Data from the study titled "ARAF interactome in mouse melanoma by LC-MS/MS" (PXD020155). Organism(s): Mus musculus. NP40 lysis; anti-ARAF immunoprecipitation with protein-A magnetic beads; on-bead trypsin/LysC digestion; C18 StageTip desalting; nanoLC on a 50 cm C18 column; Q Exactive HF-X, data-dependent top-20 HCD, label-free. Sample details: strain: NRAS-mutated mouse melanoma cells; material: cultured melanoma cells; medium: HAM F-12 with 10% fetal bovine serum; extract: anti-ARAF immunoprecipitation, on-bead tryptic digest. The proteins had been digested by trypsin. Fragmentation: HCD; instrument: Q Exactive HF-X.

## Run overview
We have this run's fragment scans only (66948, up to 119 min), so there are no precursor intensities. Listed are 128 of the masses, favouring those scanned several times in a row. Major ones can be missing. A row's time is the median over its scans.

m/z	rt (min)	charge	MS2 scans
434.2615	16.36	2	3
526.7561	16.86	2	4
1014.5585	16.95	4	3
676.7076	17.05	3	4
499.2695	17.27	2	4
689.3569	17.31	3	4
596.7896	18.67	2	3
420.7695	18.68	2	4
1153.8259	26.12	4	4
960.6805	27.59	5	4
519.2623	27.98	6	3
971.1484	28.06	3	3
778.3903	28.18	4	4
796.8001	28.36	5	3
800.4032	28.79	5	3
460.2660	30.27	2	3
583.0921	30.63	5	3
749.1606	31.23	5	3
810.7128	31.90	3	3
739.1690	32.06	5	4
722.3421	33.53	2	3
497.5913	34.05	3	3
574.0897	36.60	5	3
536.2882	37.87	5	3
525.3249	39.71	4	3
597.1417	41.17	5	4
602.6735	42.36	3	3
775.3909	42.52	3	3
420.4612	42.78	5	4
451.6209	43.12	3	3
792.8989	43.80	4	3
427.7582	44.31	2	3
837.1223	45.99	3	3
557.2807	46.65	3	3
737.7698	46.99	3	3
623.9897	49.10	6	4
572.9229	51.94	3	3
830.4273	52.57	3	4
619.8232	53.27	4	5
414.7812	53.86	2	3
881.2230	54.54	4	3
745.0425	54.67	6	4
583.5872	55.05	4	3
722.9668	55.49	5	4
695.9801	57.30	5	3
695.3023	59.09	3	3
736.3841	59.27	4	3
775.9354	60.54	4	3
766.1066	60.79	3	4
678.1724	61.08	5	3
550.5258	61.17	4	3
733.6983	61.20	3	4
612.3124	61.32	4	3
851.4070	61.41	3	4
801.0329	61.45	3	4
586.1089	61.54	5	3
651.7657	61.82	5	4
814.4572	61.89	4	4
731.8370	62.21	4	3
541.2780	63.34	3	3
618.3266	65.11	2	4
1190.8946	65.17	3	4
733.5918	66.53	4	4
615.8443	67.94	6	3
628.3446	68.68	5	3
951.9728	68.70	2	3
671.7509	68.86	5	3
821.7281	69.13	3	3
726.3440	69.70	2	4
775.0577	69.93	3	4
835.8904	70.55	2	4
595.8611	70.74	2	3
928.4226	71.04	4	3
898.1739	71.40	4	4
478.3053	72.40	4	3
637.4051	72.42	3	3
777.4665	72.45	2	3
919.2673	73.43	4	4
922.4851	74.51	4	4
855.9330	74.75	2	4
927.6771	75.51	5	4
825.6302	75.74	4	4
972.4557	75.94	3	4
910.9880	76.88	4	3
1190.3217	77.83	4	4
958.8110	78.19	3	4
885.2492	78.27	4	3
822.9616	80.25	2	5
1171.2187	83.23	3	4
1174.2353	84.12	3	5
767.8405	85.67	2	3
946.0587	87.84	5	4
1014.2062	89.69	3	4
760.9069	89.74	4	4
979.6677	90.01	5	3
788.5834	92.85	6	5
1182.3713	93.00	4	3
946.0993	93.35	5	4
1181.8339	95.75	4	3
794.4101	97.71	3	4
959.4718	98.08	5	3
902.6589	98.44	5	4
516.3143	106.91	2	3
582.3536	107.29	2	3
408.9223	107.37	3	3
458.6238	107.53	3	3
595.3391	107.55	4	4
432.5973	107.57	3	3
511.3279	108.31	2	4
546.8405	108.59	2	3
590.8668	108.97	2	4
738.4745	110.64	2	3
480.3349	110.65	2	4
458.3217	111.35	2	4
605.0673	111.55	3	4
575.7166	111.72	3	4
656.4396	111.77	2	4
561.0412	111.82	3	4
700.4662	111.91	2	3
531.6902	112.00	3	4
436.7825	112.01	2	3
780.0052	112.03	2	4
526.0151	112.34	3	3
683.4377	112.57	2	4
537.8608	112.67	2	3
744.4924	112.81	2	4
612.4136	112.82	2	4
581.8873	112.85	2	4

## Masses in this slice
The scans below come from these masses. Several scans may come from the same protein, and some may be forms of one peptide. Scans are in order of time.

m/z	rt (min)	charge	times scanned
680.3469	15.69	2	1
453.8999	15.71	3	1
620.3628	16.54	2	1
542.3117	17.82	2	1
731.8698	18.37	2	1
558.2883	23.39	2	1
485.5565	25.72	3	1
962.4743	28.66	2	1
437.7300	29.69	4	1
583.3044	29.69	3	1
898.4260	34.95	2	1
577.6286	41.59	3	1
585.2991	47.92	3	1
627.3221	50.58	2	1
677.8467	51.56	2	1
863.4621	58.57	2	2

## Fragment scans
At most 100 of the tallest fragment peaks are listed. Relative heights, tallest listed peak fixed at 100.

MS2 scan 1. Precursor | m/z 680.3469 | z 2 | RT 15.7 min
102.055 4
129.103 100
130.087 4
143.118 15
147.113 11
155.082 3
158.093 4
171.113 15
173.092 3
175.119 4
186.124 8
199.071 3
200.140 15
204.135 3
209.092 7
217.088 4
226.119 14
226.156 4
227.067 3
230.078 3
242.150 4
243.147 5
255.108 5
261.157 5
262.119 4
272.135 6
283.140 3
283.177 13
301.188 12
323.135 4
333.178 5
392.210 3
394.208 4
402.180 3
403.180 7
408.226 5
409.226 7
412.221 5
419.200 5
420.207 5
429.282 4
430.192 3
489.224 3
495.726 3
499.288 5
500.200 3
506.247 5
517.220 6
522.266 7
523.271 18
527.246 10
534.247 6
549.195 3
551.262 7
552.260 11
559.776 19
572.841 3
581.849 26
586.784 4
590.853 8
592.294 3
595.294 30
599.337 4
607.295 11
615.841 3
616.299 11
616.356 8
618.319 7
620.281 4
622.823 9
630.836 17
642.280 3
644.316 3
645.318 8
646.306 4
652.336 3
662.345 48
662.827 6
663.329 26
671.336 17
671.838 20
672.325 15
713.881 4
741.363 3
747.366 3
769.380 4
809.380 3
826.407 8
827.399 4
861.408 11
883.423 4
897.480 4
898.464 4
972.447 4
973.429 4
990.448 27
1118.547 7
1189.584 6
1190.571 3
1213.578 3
Rank 1: GLAKENEREGEK
Estimated confidence: confident
Peak assignments: y1 (147.113), y3 (333.178), y5 (618.319), y6 (747.366), y7 (861.408), y8 (990.448), y8²⁺ (495.726), y9 (1118.547), y9²⁺ (559.776), y10 (1189.584), y10²⁺ (595.294), b2 (171.113), b3 (242.150), b5 (499.288), b11 (1213.578), b11²⁺ (607.295), y1-H2O (129.103), y1-NH3 (130.087), y8-H2O (972.447), y8-NH3 (973.429), y9-NH3²⁺ (551.262), y10-NH3²⁺ (586.784), a2 (143.118), parent-H2O²⁺ (671.336), parent-NH3²⁺ (671.838), immonium E (102.055)

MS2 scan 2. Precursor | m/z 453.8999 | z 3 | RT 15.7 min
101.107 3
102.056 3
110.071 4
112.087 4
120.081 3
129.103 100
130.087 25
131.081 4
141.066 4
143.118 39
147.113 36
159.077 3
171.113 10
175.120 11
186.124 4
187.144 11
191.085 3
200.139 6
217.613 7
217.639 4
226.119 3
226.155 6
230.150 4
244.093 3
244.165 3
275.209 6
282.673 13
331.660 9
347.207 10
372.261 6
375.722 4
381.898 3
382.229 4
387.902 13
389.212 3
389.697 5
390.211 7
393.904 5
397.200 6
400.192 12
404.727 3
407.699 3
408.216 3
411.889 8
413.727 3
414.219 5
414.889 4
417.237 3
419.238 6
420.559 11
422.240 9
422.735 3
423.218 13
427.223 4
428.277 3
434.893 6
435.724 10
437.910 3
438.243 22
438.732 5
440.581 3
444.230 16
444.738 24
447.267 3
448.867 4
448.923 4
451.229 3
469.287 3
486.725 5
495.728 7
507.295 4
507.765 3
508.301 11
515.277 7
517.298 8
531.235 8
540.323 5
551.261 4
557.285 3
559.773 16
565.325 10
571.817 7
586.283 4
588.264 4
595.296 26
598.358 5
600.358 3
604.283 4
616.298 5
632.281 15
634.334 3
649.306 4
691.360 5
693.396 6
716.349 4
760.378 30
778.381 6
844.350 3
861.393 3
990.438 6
The same neutral mass as scan 1, in a different charge state and at about the same time. Recurring here: that scan's b2, y1, y7, y8, y8²⁺, y9²⁺ and y10²⁺.
Rank 1: GLAKENEREGEK
Estimated confidence: fairly confident
Peak assignments: y1 (147.113), y7 (861.393), y8 (990.438), y8²⁺ (495.728), y9²⁺ (559.773), y10²⁺ (595.296), y10³⁺ (397.200), y11³⁺ (434.893), b2 (171.113), y1-H2O (129.103), y1-NH3 (130.087), y8-H2O²⁺ (486.725), y9-NH3²⁺ (551.261), y10-H2O²⁺ (586.283), a2 (143.118), internal NER (400.192), immonium K (101.107), immonium E (102.056), immonium R-NH3 (112.087)

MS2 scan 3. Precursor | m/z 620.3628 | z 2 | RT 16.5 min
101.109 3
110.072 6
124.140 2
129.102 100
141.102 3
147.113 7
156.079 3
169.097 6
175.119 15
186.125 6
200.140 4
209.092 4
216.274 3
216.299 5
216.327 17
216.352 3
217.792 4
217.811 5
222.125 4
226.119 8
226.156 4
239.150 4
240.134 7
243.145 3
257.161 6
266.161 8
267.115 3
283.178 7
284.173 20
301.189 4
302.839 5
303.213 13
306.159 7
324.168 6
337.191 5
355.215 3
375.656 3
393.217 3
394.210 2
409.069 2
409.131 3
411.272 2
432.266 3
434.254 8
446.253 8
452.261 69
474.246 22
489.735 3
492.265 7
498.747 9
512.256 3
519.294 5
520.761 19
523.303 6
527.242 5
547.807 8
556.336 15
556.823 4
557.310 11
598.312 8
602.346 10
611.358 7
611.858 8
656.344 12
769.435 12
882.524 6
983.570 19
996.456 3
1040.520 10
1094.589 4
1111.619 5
Rank 1: KQTLLHSEKR
Estimated confidence: confident
Peak assignments: y1 (175.119), y2 (303.213), y4 (519.294), y5 (656.344), y6 (769.435), y7 (882.524), y8 (983.570), y9 (1111.619), b2 (257.161), y9-NH3 (1094.589), y9-NH3²⁺ (547.807), b2-H2O (239.150), b2-NH3 (240.134), b5-NH3²⁺ (284.173), a1 (101.109), parent-H2O²⁺ (611.358), parent-NH3²⁺ (611.858), immonium H (110.072)

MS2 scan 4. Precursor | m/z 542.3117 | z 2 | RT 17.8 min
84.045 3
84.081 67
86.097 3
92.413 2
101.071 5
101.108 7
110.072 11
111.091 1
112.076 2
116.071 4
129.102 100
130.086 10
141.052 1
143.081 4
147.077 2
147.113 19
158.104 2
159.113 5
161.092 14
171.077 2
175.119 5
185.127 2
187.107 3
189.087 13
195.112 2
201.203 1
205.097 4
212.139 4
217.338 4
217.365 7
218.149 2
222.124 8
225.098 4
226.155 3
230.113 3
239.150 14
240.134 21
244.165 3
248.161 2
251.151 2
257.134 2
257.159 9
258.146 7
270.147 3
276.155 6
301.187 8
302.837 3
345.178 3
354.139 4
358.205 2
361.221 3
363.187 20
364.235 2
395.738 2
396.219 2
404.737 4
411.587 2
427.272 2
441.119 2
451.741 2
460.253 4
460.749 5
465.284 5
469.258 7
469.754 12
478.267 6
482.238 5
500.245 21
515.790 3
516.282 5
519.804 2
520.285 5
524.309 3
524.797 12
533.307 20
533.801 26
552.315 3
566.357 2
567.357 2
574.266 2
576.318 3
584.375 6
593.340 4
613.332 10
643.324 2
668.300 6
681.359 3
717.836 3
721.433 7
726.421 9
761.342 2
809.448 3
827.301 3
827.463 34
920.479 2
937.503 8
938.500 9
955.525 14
Relative to scan 3, this peptide measures about 156.10 Da lighter. Recurring here: scan 3's b2. Shifted by that mass: scan 3's y2 to 147.113 (y1 here), y4 to 363.187 (y3 here), y5 to 500.245 (y4 here), y6 to 613.332 (y5 here), y7 to 726.421 (y6 here).
Rank 1: KQTLLHSEK
Estimated confidence: confident
Peak assignments: y1 (147.113), y2 (276.155), y3 (363.187), y4 (500.245), y5 (613.332), y6 (726.421), y7 (827.463), y8 (955.525), y8²⁺ (478.267), b2 (257.159), b3 (358.205), b5 (584.375), b6 (721.433), b6²⁺ (361.221), b7²⁺ (404.737), b8 (937.503), b8²⁺ (469.258), y1-H2O (129.102), y1-NH3 (130.086), y2-H2O (258.146), y3-H2O (345.178), y4-H2O (482.238), y7-H2O (809.448), y8-NH3 (938.500), y8-NH3²⁺ (469.754), b2-H2O (239.150), b2-NH3 (240.134), b5-NH3 (567.357), b7-H2O²⁺ (395.738), b7-NH3²⁺ (396.219), b8-NH3 (920.479), b8-H2O²⁺ (460.253), b8-NH3²⁺ (460.749), a1 (101.108), parent-H2O²⁺ (533.307), parent-NH3²⁺ (533.801), internal HS (225.098), internal QT (230.113), internal LH (251.151), internal HSE (354.139), internal LLH (364.235), internal TLLH (465.284), immonium E-H2O (84.045), immonium K-NH3 (84.081), immonium L/I (86.097), immonium Q (101.071), immonium H (110.072)

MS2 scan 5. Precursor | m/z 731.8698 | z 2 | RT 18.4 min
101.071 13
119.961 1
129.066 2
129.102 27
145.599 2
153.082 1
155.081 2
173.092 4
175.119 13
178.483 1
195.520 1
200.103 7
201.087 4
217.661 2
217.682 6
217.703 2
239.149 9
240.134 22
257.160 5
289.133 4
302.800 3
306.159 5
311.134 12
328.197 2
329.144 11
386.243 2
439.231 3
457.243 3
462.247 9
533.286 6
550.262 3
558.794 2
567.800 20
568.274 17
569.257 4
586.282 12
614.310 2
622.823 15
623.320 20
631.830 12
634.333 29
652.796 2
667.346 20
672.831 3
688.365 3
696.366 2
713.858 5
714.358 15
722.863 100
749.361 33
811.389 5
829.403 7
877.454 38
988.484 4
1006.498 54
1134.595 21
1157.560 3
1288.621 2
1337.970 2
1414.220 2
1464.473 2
Rank 1: EAQKEKDTAGVMR
Estimated confidence: confident
Peak assignments: y1 (175.119), y2 (306.159), y4 (462.247), y5 (533.286), y6 (634.333), y7 (749.361), y8 (877.454), y8²⁺ (439.231), y9 (1006.498), y10 (1134.595), y10²⁺ (567.800), y11²⁺ (631.830), y12²⁺ (667.346), b2 (201.087), b3 (329.144), b4 (457.243), b5 (586.282), b7 (829.403), b12 (1288.621), y2-NH3 (289.133), y9-H2O (988.484), y10-H2O²⁺ (558.794), y11-H2O²⁺ (622.823), y11-NH3²⁺ (623.320), b3-H2O (311.134), b5-H2O (568.274), b5-NH3 (569.257), b6-H2O (696.366), b7-H2O (811.389), a2 (173.092), parent-H2O²⁺ (722.863), internal AG (129.066), internal AQ (200.103), internal QK (257.160), internal AQK (328.197), immonium Q (101.071)

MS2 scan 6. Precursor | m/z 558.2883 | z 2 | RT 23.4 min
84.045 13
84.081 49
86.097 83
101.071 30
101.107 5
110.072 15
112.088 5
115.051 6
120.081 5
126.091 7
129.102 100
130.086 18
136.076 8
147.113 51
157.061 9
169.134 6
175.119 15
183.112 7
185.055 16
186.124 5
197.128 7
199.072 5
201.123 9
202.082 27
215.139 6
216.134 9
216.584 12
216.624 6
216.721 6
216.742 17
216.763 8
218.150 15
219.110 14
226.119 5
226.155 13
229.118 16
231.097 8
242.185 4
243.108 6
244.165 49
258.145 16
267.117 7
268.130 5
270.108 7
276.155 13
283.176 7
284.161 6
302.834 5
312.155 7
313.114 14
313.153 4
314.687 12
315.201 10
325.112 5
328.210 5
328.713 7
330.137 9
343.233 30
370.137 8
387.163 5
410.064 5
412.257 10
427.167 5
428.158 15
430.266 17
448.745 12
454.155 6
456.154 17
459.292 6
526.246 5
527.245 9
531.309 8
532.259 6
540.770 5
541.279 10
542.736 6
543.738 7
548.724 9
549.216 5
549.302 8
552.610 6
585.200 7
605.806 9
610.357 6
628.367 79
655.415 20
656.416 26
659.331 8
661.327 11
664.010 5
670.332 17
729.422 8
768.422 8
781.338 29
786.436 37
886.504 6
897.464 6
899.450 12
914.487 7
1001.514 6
Rank 1: SNQGTPTSPVK
Estimated confidence: confident
Peak assignments: y1 (147.113), y3 (343.233), y4 (430.266), y5 (531.309), y6 (628.367), y6²⁺ (314.687), y8 (786.436), y9 (914.487), b2 (202.082), b4 (387.163), y1-H2O (129.102), y1-NH3 (130.086), y4-H2O (412.257), y6-H2O (610.357), y8-H2O (768.422), y9-NH3 (897.464), y9-H2O²⁺ (448.745), b2-NH3 (185.055), b3-NH3 (313.114), b4-NH3 (370.137), internal SPV (284.161), immonium Q-NH3 (84.045), immonium K-NH3 (84.081), immonium Q (101.071), immonium K (101.107)

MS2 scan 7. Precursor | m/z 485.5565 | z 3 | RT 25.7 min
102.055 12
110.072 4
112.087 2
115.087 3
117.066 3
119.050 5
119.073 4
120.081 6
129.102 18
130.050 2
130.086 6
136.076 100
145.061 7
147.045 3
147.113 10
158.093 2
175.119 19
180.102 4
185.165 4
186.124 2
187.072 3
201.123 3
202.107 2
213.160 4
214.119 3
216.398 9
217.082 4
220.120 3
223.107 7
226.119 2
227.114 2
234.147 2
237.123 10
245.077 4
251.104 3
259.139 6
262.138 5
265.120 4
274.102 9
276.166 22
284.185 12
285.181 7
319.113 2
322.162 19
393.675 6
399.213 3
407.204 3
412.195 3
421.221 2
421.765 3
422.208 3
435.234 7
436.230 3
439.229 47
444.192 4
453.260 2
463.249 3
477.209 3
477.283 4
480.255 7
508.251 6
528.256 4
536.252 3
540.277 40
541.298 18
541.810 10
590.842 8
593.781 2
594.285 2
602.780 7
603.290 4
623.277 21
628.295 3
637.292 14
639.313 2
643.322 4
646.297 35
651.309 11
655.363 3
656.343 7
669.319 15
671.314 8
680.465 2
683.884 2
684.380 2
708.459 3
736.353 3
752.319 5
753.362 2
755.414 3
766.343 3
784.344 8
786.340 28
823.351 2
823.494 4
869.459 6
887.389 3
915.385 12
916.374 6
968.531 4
Rank 1: YSRTYDETYTR
Estimated confidence: confident
Peak assignments: y1 (175.119), y2 (276.166), y3 (439.229), y3²⁺ (220.120), y4 (540.277), y5 (669.319), y6 (784.344), y9²⁺ (602.780), y10²⁺ (646.297), b2 (251.104), b3 (407.204), b4 (508.251), b5 (671.314), b6 (786.340), b6²⁺ (393.675), b7 (915.385), y1-NH3 (158.093), y2-NH3 (259.139), y3-H2O (421.221), y3-NH3 (422.208), y5-H2O (651.309), y6-H2O (766.343), y9-H2O²⁺ (593.781), y10-H2O²⁺ (637.292), a2 (223.107), a4 (480.255), a5 (643.322), a7 (887.389), internal DE-CO (217.082), internal TY-CO (237.123), internal DE (245.077), internal TY (265.120), immonium E (102.055), immonium R-NH3 (112.087), immonium Y (136.076), y9-H2O²⁺ iso1 (594.285)

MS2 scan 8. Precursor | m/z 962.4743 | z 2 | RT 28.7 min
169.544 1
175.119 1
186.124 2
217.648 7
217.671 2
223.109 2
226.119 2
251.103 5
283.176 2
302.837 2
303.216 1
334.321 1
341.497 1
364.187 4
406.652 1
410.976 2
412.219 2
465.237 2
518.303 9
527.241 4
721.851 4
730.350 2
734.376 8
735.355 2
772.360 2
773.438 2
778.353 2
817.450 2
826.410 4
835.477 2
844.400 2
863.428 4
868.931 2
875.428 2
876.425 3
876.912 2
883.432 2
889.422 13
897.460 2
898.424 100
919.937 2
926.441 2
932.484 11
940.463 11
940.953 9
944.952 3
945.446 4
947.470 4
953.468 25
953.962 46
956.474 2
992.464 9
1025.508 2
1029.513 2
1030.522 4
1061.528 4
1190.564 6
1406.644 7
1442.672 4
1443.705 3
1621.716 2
Rank 1: SYLTPVRDEESESQRK
Estimated confidence: confident
Peak assignments: y2 (303.216), y4 (518.303), y6 (734.376), y7 (863.428), y8 (992.464), y12²⁺ (730.350), b2 (251.103), b3 (364.187), b4 (465.237), b7 (817.450), b8 (932.484), b9 (1061.528), b10 (1190.564), b12 (1406.644), b14 (1621.716), b15²⁺ (889.422), y12-NH3 (1442.672), y12-NH3²⁺ (721.851), y13-NH3²⁺ (772.360), a2 (223.109), parent-H2O²⁺ (953.468), parent-NH3²⁺ (953.962)

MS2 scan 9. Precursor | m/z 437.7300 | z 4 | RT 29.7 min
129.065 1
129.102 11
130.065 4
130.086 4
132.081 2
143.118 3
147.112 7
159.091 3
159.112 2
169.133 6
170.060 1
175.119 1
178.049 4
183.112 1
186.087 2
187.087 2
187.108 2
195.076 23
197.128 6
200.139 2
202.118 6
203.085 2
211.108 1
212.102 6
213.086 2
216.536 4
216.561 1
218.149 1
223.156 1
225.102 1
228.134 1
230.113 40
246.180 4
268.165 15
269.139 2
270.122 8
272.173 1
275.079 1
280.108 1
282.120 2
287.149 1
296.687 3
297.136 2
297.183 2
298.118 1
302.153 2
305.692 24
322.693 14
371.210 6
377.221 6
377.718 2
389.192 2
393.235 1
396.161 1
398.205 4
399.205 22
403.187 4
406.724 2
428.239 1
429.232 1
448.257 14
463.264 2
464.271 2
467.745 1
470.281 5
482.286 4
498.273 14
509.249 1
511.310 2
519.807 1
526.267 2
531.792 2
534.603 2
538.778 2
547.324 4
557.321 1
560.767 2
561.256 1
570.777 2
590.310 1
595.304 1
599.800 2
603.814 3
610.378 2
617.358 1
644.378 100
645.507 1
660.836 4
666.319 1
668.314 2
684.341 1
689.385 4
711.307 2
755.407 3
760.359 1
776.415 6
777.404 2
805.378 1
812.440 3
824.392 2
Rank 1: QWLNSGHISDVRHAK
Estimated confidence: confident
Peak assignments: y1 (147.112), y2 (218.149), y4 (511.310), y5 (610.378), y5²⁺ (305.692), y7 (812.440), y7²⁺ (406.724), y8²⁺ (463.264), y9²⁺ (531.792), y11²⁺ (603.814), y12²⁺ (660.836), b14³⁺ (534.603), y1-H2O (129.102), y1-NH3 (130.086), y2-H2O (200.139), y5-NH3²⁺ (297.183), y7-NH3²⁺ (398.205), y11-NH3²⁺ (595.304), b2-H2O (297.136), b2-NH3 (298.118), b6-H2O (668.314), b7-H2O (805.378), b7-H2O²⁺ (403.187), b10-H2O²⁺ (560.767), b10-NH3²⁺ (561.256), a2 (287.149), immonium W (159.091)
Further peaks fit a co-eluting peptide: TQPVAMVK (2+, m/z 437.25): b2 (230.113), y2 (246.180), y3 (377.221), y4 (448.257), y5 (547.324), y6 (644.378)

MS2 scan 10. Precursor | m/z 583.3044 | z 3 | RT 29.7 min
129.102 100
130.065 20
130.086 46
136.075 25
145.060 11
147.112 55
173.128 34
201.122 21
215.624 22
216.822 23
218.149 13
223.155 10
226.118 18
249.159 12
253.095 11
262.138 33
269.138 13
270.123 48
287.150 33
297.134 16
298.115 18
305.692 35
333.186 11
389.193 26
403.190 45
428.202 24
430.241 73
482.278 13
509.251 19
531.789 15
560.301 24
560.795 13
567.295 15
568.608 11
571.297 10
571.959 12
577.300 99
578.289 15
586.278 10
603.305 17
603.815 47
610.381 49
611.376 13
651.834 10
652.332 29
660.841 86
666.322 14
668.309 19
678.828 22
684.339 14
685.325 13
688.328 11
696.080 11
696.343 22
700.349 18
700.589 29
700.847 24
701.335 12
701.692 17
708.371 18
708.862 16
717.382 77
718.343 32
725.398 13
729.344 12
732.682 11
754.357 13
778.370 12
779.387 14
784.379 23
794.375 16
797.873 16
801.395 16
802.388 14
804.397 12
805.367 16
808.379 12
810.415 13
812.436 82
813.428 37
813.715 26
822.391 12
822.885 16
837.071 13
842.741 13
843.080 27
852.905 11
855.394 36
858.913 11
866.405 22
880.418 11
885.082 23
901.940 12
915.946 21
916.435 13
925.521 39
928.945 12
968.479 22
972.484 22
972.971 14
The same neutral mass as scan 9, in a different charge state and at about the same time. Shared peaks include that scan's y1, y2, y5, y5²⁺, y7, y9²⁺, y11²⁺ and y12²⁺.
Rank 1: QWLNSGHISDVRHAK
Estimated confidence: confident
Peak assignments: y1 (147.112), y2 (218.149), y5 (610.381), y5²⁺ (305.692), y6 (725.398), y7 (812.436), y8 (925.521), y9²⁺ (531.789), y10²⁺ (560.301), y11²⁺ (603.815), y12²⁺ (660.841), y13²⁺ (717.382), y14²⁺ (810.415), b14²⁺ (801.395), y1-H2O (129.102), y1-NH3 (130.086), y2-NH3 (201.122), y6-NH3 (708.371), y12-H2O²⁺ (651.834), y12-NH3²⁺ (652.332), y13-NH3²⁺ (708.862), b2-H2O (297.134), b2-NH3 (298.115), b6-H2O (668.309), b7-H2O (805.367), b7-H2O²⁺ (403.190), a2 (287.150), parent-H2O³⁺ (577.300)
Further peaks fit a co-eluting peptide: LSGQDVERGTFSHRHHVLHDQNVDK (5+, m/z 583.09): y2 (262.138), y5 (603.305), b7 (729.344), y7 (855.394), y8 (968.479)

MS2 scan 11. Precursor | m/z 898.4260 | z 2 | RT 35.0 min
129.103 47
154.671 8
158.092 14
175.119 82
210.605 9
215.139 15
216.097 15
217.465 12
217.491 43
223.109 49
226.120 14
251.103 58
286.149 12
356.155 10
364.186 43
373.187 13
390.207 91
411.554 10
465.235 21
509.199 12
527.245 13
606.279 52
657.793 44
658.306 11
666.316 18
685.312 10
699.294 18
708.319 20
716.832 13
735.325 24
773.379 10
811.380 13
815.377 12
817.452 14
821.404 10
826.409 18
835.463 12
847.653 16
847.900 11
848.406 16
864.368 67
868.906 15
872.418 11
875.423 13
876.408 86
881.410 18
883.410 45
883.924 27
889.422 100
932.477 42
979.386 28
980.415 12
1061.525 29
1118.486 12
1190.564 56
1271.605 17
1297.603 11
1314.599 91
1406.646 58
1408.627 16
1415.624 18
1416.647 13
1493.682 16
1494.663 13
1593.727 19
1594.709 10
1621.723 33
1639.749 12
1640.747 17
Against scan 8, the neutral mass is about 128.10 Da lighter. Recurring here: scan 8's b3, b4, b7, b8, b9, b10, b12 and b14. Moved by the same mass: scan 8's y2 to 175.119 (y1 here), y4 to 390.207 (y3 here), y6 to 606.279 (y5 here), y7 to 735.325 (y6 here), y8 to 864.368 (y7 here).
Rank 1: SYLTPVRDEESESQR
Estimated confidence: confident
Peak assignments: y1 (175.119), y3 (390.207), y5 (606.279), y6 (735.325), y7 (864.368), y8 (979.386), y11²⁺ (666.316), y12²⁺ (716.832), y13²⁺ (773.379), b2 (251.103), b3 (364.186), b4 (465.235), b7 (817.452), b8 (932.477), b9 (1061.525), b10 (1190.564), b12 (1406.646), b13 (1493.682), b14 (1621.723), b14²⁺ (811.380), y1-NH3 (158.092), y2-NH3 (286.149), y3-NH3 (373.187), y9-NH3 (1118.486), y11-NH3 (1314.599), y11-NH3²⁺ (657.793), y12-NH3 (1415.624), y12-NH3²⁺ (708.319), a2 (223.109), a14 (1593.727), parent-H2O²⁺ (889.422), internal LT (215.139), internal SQ (216.097)

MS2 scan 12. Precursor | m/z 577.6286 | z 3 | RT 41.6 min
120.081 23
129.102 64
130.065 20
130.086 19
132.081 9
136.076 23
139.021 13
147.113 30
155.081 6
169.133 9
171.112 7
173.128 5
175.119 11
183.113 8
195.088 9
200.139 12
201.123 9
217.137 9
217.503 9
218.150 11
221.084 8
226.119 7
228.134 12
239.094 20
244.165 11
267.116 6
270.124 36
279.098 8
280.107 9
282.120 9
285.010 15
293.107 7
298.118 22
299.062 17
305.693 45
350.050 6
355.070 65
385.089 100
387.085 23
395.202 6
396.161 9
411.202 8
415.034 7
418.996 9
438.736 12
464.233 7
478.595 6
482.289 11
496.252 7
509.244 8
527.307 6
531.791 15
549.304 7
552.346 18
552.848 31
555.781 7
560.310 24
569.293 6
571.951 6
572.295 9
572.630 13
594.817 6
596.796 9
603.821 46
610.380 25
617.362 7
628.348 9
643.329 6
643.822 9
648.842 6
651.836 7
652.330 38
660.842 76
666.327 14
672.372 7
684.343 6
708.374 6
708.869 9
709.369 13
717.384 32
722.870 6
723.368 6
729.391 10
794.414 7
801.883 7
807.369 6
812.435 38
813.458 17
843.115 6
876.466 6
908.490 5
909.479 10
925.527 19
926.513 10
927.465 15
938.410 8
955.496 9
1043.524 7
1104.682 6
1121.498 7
Relative to scan 9, the neutral mass is about 17.03 Da lighter. Shared peaks include that scan's y1, y2, y5, y5²⁺, y7, y9²⁺, y11²⁺ and y12²⁺.
Rank 1: (-17.03)-QWLNSGHISDVRHAK
Estimated confidence: confident
Peak assignments: y1 (147.113), y2 (218.150), y5 (610.380), y5²⁺ (305.693), y7 (812.435), y8 (925.527), y9²⁺ (531.791), y11²⁺ (603.821), y12²⁺ (660.842), y13²⁺ (717.384), y13³⁺ (478.595), b2 (298.118), b3 (411.202), b10 (1121.498), y1-H2O (129.102), y1-NH3 (130.086), y2-H2O (200.139), y2-NH3 (201.123), y6-NH3 (708.374), y8-NH3 (908.490), y11-H2O²⁺ (594.817), y12-H2O²⁺ (651.836), y12-NH3²⁺ (652.330), y13-NH3²⁺ (708.869), b2-H2O (280.107), a2 (270.124), parent-NH3³⁺ (571.951), internal SGH (282.120), internal SGHI (395.202), internal NSGH (396.161), y13-NH3²⁺ iso1 (709.369)

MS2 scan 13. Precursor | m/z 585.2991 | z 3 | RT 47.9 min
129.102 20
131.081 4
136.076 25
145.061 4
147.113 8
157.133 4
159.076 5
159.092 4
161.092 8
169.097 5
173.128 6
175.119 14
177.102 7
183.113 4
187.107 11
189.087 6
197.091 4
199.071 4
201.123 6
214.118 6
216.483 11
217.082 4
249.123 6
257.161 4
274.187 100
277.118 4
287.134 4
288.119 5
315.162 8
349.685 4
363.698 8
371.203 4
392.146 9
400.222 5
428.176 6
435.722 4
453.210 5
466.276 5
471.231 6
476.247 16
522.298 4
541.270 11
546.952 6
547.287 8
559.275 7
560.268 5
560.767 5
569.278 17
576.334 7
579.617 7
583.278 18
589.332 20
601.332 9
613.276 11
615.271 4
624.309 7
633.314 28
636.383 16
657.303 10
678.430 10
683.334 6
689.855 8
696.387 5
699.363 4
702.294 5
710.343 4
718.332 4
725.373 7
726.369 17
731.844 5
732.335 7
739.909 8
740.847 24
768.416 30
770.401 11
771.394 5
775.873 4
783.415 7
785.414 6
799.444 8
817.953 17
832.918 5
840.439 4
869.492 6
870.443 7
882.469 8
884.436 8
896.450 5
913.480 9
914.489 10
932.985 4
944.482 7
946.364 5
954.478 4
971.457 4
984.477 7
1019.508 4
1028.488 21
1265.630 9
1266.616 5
Rank 1: DARQWLNSGHISDVR
Estimated confidence: fairly confident
Peak assignments: y1 (175.119), y2 (274.187), y4 (476.247), y5 (589.332), y6²⁺ (363.698), y7 (783.415), y8 (870.443), y8²⁺ (435.722), y9 (984.477), y14³⁺ (546.952), b4 (471.231), b5 (657.303), b6 (770.401), b7 (884.436), b8 (971.457), b9 (1028.488), b10²⁺ (583.278), b12²⁺ (683.334), b13²⁺ (740.847), y2-NH3 (257.161), y3-H2O (371.203), y11-H2O (1265.630), y11-NH3 (1266.616), y11-H2O²⁺ (633.314), b13-H2O²⁺ (731.844), b13-NH3²⁺ (732.335), a2 (159.076), parent-NH3³⁺ (579.617), internal SG (145.061), internal IS-CO (173.128), internal IS-H2O (183.113), internal IS (201.123), internal HISD (453.210), immonium W (159.092), y14³⁺ iso1 (547.287)
Further peaks fit a co-eluting peptide: M(+15.99)THNLLLNYGLYRK (3+, m/z 584.65): y1 (147.113), y3 (466.276), b5 (613.276), y5 (636.383), y6 (799.444)

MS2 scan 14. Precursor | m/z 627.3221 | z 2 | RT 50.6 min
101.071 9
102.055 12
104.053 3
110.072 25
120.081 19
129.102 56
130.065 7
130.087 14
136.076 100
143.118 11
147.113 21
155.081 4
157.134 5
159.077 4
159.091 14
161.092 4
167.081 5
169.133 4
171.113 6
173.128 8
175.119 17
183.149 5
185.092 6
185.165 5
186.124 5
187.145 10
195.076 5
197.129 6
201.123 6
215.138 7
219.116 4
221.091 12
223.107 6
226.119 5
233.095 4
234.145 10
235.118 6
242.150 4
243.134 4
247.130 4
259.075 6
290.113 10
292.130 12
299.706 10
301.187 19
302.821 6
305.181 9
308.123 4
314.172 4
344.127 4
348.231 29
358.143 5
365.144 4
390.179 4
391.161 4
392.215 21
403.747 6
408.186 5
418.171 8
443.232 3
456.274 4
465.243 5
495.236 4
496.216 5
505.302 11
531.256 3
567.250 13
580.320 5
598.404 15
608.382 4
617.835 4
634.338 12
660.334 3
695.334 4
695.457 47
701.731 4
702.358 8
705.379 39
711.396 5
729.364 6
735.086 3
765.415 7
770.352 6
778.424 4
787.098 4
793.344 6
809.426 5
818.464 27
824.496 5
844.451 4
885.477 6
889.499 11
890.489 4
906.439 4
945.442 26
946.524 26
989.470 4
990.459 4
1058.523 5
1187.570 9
Rank 1: GSYGALAEISASK
Estimated confidence: confident
Peak assignments: y1 (147.113), y2 (234.145), y3 (305.181), y4 (392.215), y5 (505.302), y6 (634.338), y7 (705.379), y8 (818.464), y9 (889.499), y10 (946.524), b3 (308.123), b4 (365.144), y1-H2O (129.102), y1-NH3 (130.087), y10-NH3²⁺ (465.243), b3-H2O (290.113), b5-H2O (418.171), b6-H2O (531.256), internal GAL (242.150), internal YGA (292.130), internal LAE (314.172), immonium E (102.055), immonium Y (136.076)

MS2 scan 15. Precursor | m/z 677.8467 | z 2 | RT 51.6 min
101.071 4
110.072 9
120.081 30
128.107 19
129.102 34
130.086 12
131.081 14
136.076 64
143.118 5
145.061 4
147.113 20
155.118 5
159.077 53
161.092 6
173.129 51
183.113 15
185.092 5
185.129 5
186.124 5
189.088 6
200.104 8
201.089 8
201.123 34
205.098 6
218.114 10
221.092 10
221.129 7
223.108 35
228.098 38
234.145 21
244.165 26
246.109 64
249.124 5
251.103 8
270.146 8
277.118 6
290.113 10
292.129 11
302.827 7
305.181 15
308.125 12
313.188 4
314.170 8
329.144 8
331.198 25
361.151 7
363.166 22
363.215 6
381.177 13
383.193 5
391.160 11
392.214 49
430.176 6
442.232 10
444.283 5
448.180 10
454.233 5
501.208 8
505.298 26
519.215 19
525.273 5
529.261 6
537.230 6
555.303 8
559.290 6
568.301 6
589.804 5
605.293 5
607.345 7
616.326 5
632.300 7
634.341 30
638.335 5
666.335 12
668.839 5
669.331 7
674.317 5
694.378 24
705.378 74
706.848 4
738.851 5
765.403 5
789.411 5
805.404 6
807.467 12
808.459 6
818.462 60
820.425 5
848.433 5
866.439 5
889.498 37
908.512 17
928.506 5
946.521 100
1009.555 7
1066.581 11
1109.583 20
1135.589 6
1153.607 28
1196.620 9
Relative to scan 14, this peptide measures about 101.05 Da heavier. Shared peaks include scan 14's y3, y4, y5, y6, y7, y8, y9 and y10.
Rank 1: TGSYGALAEISASK
Estimated confidence: confident
Peak assignments: y1 (147.113), y2 (234.145), y3 (305.181), y4 (392.214), y5 (505.298), y6 (634.341), y7 (705.378), y8 (818.462), y9 (889.498), y10 (946.521), y11 (1109.583), y12 (1196.620), b2 (159.077), b3 (246.109), b6 (537.230), y1-H2O (129.102), y1-NH3 (130.086), y6-H2O (616.326), y10-H2O (928.506), y12-H2O²⁺ (589.804), b3-H2O (228.098), b4-H2O (391.160), b5-H2O (448.180), b6-H2O (519.215), b7-H2O (632.300), a2 (131.081), a3 (218.114), parent-H2O²⁺ (668.839), parent-NH3²⁺ (669.331), internal GS (145.061), internal IS-CO (173.129), internal IS-H2O (183.113), internal AL (185.129), internal AE (201.089), internal IS (201.123), internal YG (221.092), internal SY-CO (223.108), internal SY (251.103), internal GSY-H2O (290.113), internal YGA (292.129), internal GSY (308.125), internal GALA (313.188), internal LAE (314.170), immonium Y (136.076)

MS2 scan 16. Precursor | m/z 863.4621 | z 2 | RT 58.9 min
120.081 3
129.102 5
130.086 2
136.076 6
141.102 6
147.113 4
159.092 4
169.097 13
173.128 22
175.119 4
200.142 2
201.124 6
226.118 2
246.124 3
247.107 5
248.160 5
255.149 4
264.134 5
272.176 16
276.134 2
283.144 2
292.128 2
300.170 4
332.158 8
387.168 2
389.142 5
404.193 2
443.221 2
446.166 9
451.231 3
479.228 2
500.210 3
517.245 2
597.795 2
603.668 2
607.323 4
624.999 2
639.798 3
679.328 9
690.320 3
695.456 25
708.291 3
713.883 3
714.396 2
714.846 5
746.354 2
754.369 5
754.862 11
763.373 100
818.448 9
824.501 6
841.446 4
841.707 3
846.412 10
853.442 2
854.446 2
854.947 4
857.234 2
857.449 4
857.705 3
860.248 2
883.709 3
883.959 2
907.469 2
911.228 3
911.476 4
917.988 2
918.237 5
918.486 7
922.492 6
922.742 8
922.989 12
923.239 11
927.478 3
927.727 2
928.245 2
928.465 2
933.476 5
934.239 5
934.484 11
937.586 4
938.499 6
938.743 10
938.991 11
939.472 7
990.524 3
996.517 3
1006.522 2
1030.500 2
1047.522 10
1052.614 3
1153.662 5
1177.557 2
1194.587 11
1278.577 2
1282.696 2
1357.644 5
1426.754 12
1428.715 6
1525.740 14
Rank 1: WIGSETDLEPPVVKR
Estimated confidence: confident
Peak assignments: y1 (175.119), y6 (695.456), y7 (824.501), y8 (937.586), y9 (1052.614), y10 (1153.662), y11 (1282.696), y13 (1426.754), y13²⁺ (713.883), b2 (300.170), a2 (272.176), parent-H2O²⁺ (854.446), parent-NH3²⁺ (854.947), immonium W (159.092)

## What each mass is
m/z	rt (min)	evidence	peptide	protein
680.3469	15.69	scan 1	GLAKENEREGEK	Ppp1r12a
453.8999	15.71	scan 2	GLAKENEREGEK	Ppp1r12a
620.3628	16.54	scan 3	KQTLLHSEKR	Ppp1r12a
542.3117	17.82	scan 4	KQTLLHSEK	Ppp1r12a
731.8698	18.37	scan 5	EAQKEKDTAGVMR	Ppp1r12a
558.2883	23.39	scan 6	SNQGTPTSPVK	Ppp1r12a
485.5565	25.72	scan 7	YSRTYDETYTR	Ppp1r12a
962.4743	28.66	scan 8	SYLTPVRDEESESQRK	Ppp1r12a
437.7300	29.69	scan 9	QWLNSGHISDVRHAK	Ppp1r12a
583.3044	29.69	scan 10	QWLNSGHISDVRHAK	Ppp1r12a
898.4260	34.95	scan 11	SYLTPVRDEESESQR	Ppp1r12a
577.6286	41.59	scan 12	(-17.03)-QWLNSGHISDVRHAK	Ppp1r12a
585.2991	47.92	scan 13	DARQWLNSGHISDVR	Ppp1r12a
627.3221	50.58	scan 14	GSYGALAEISASK	Ppp1r12a
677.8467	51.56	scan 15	TGSYGALAEISASK	Ppp1r12a
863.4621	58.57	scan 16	WIGSETDLEPPVVKR	Ppp1r12a

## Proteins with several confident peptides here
- Scans 1, 2, 3, 4, 5, 6, 7, 8, 9, 10, 11, 12, 13, 14, 15 and 16: 13 peptides of Protein phosphatase 1 regulatory subunit 12A (Ppp1r12a, Q9DBR7). These scans cover residues 17-31, 180-197, 286-295, 402-412, 443-469, 666-681, 756-766 and 812-823 of its 1029 residues.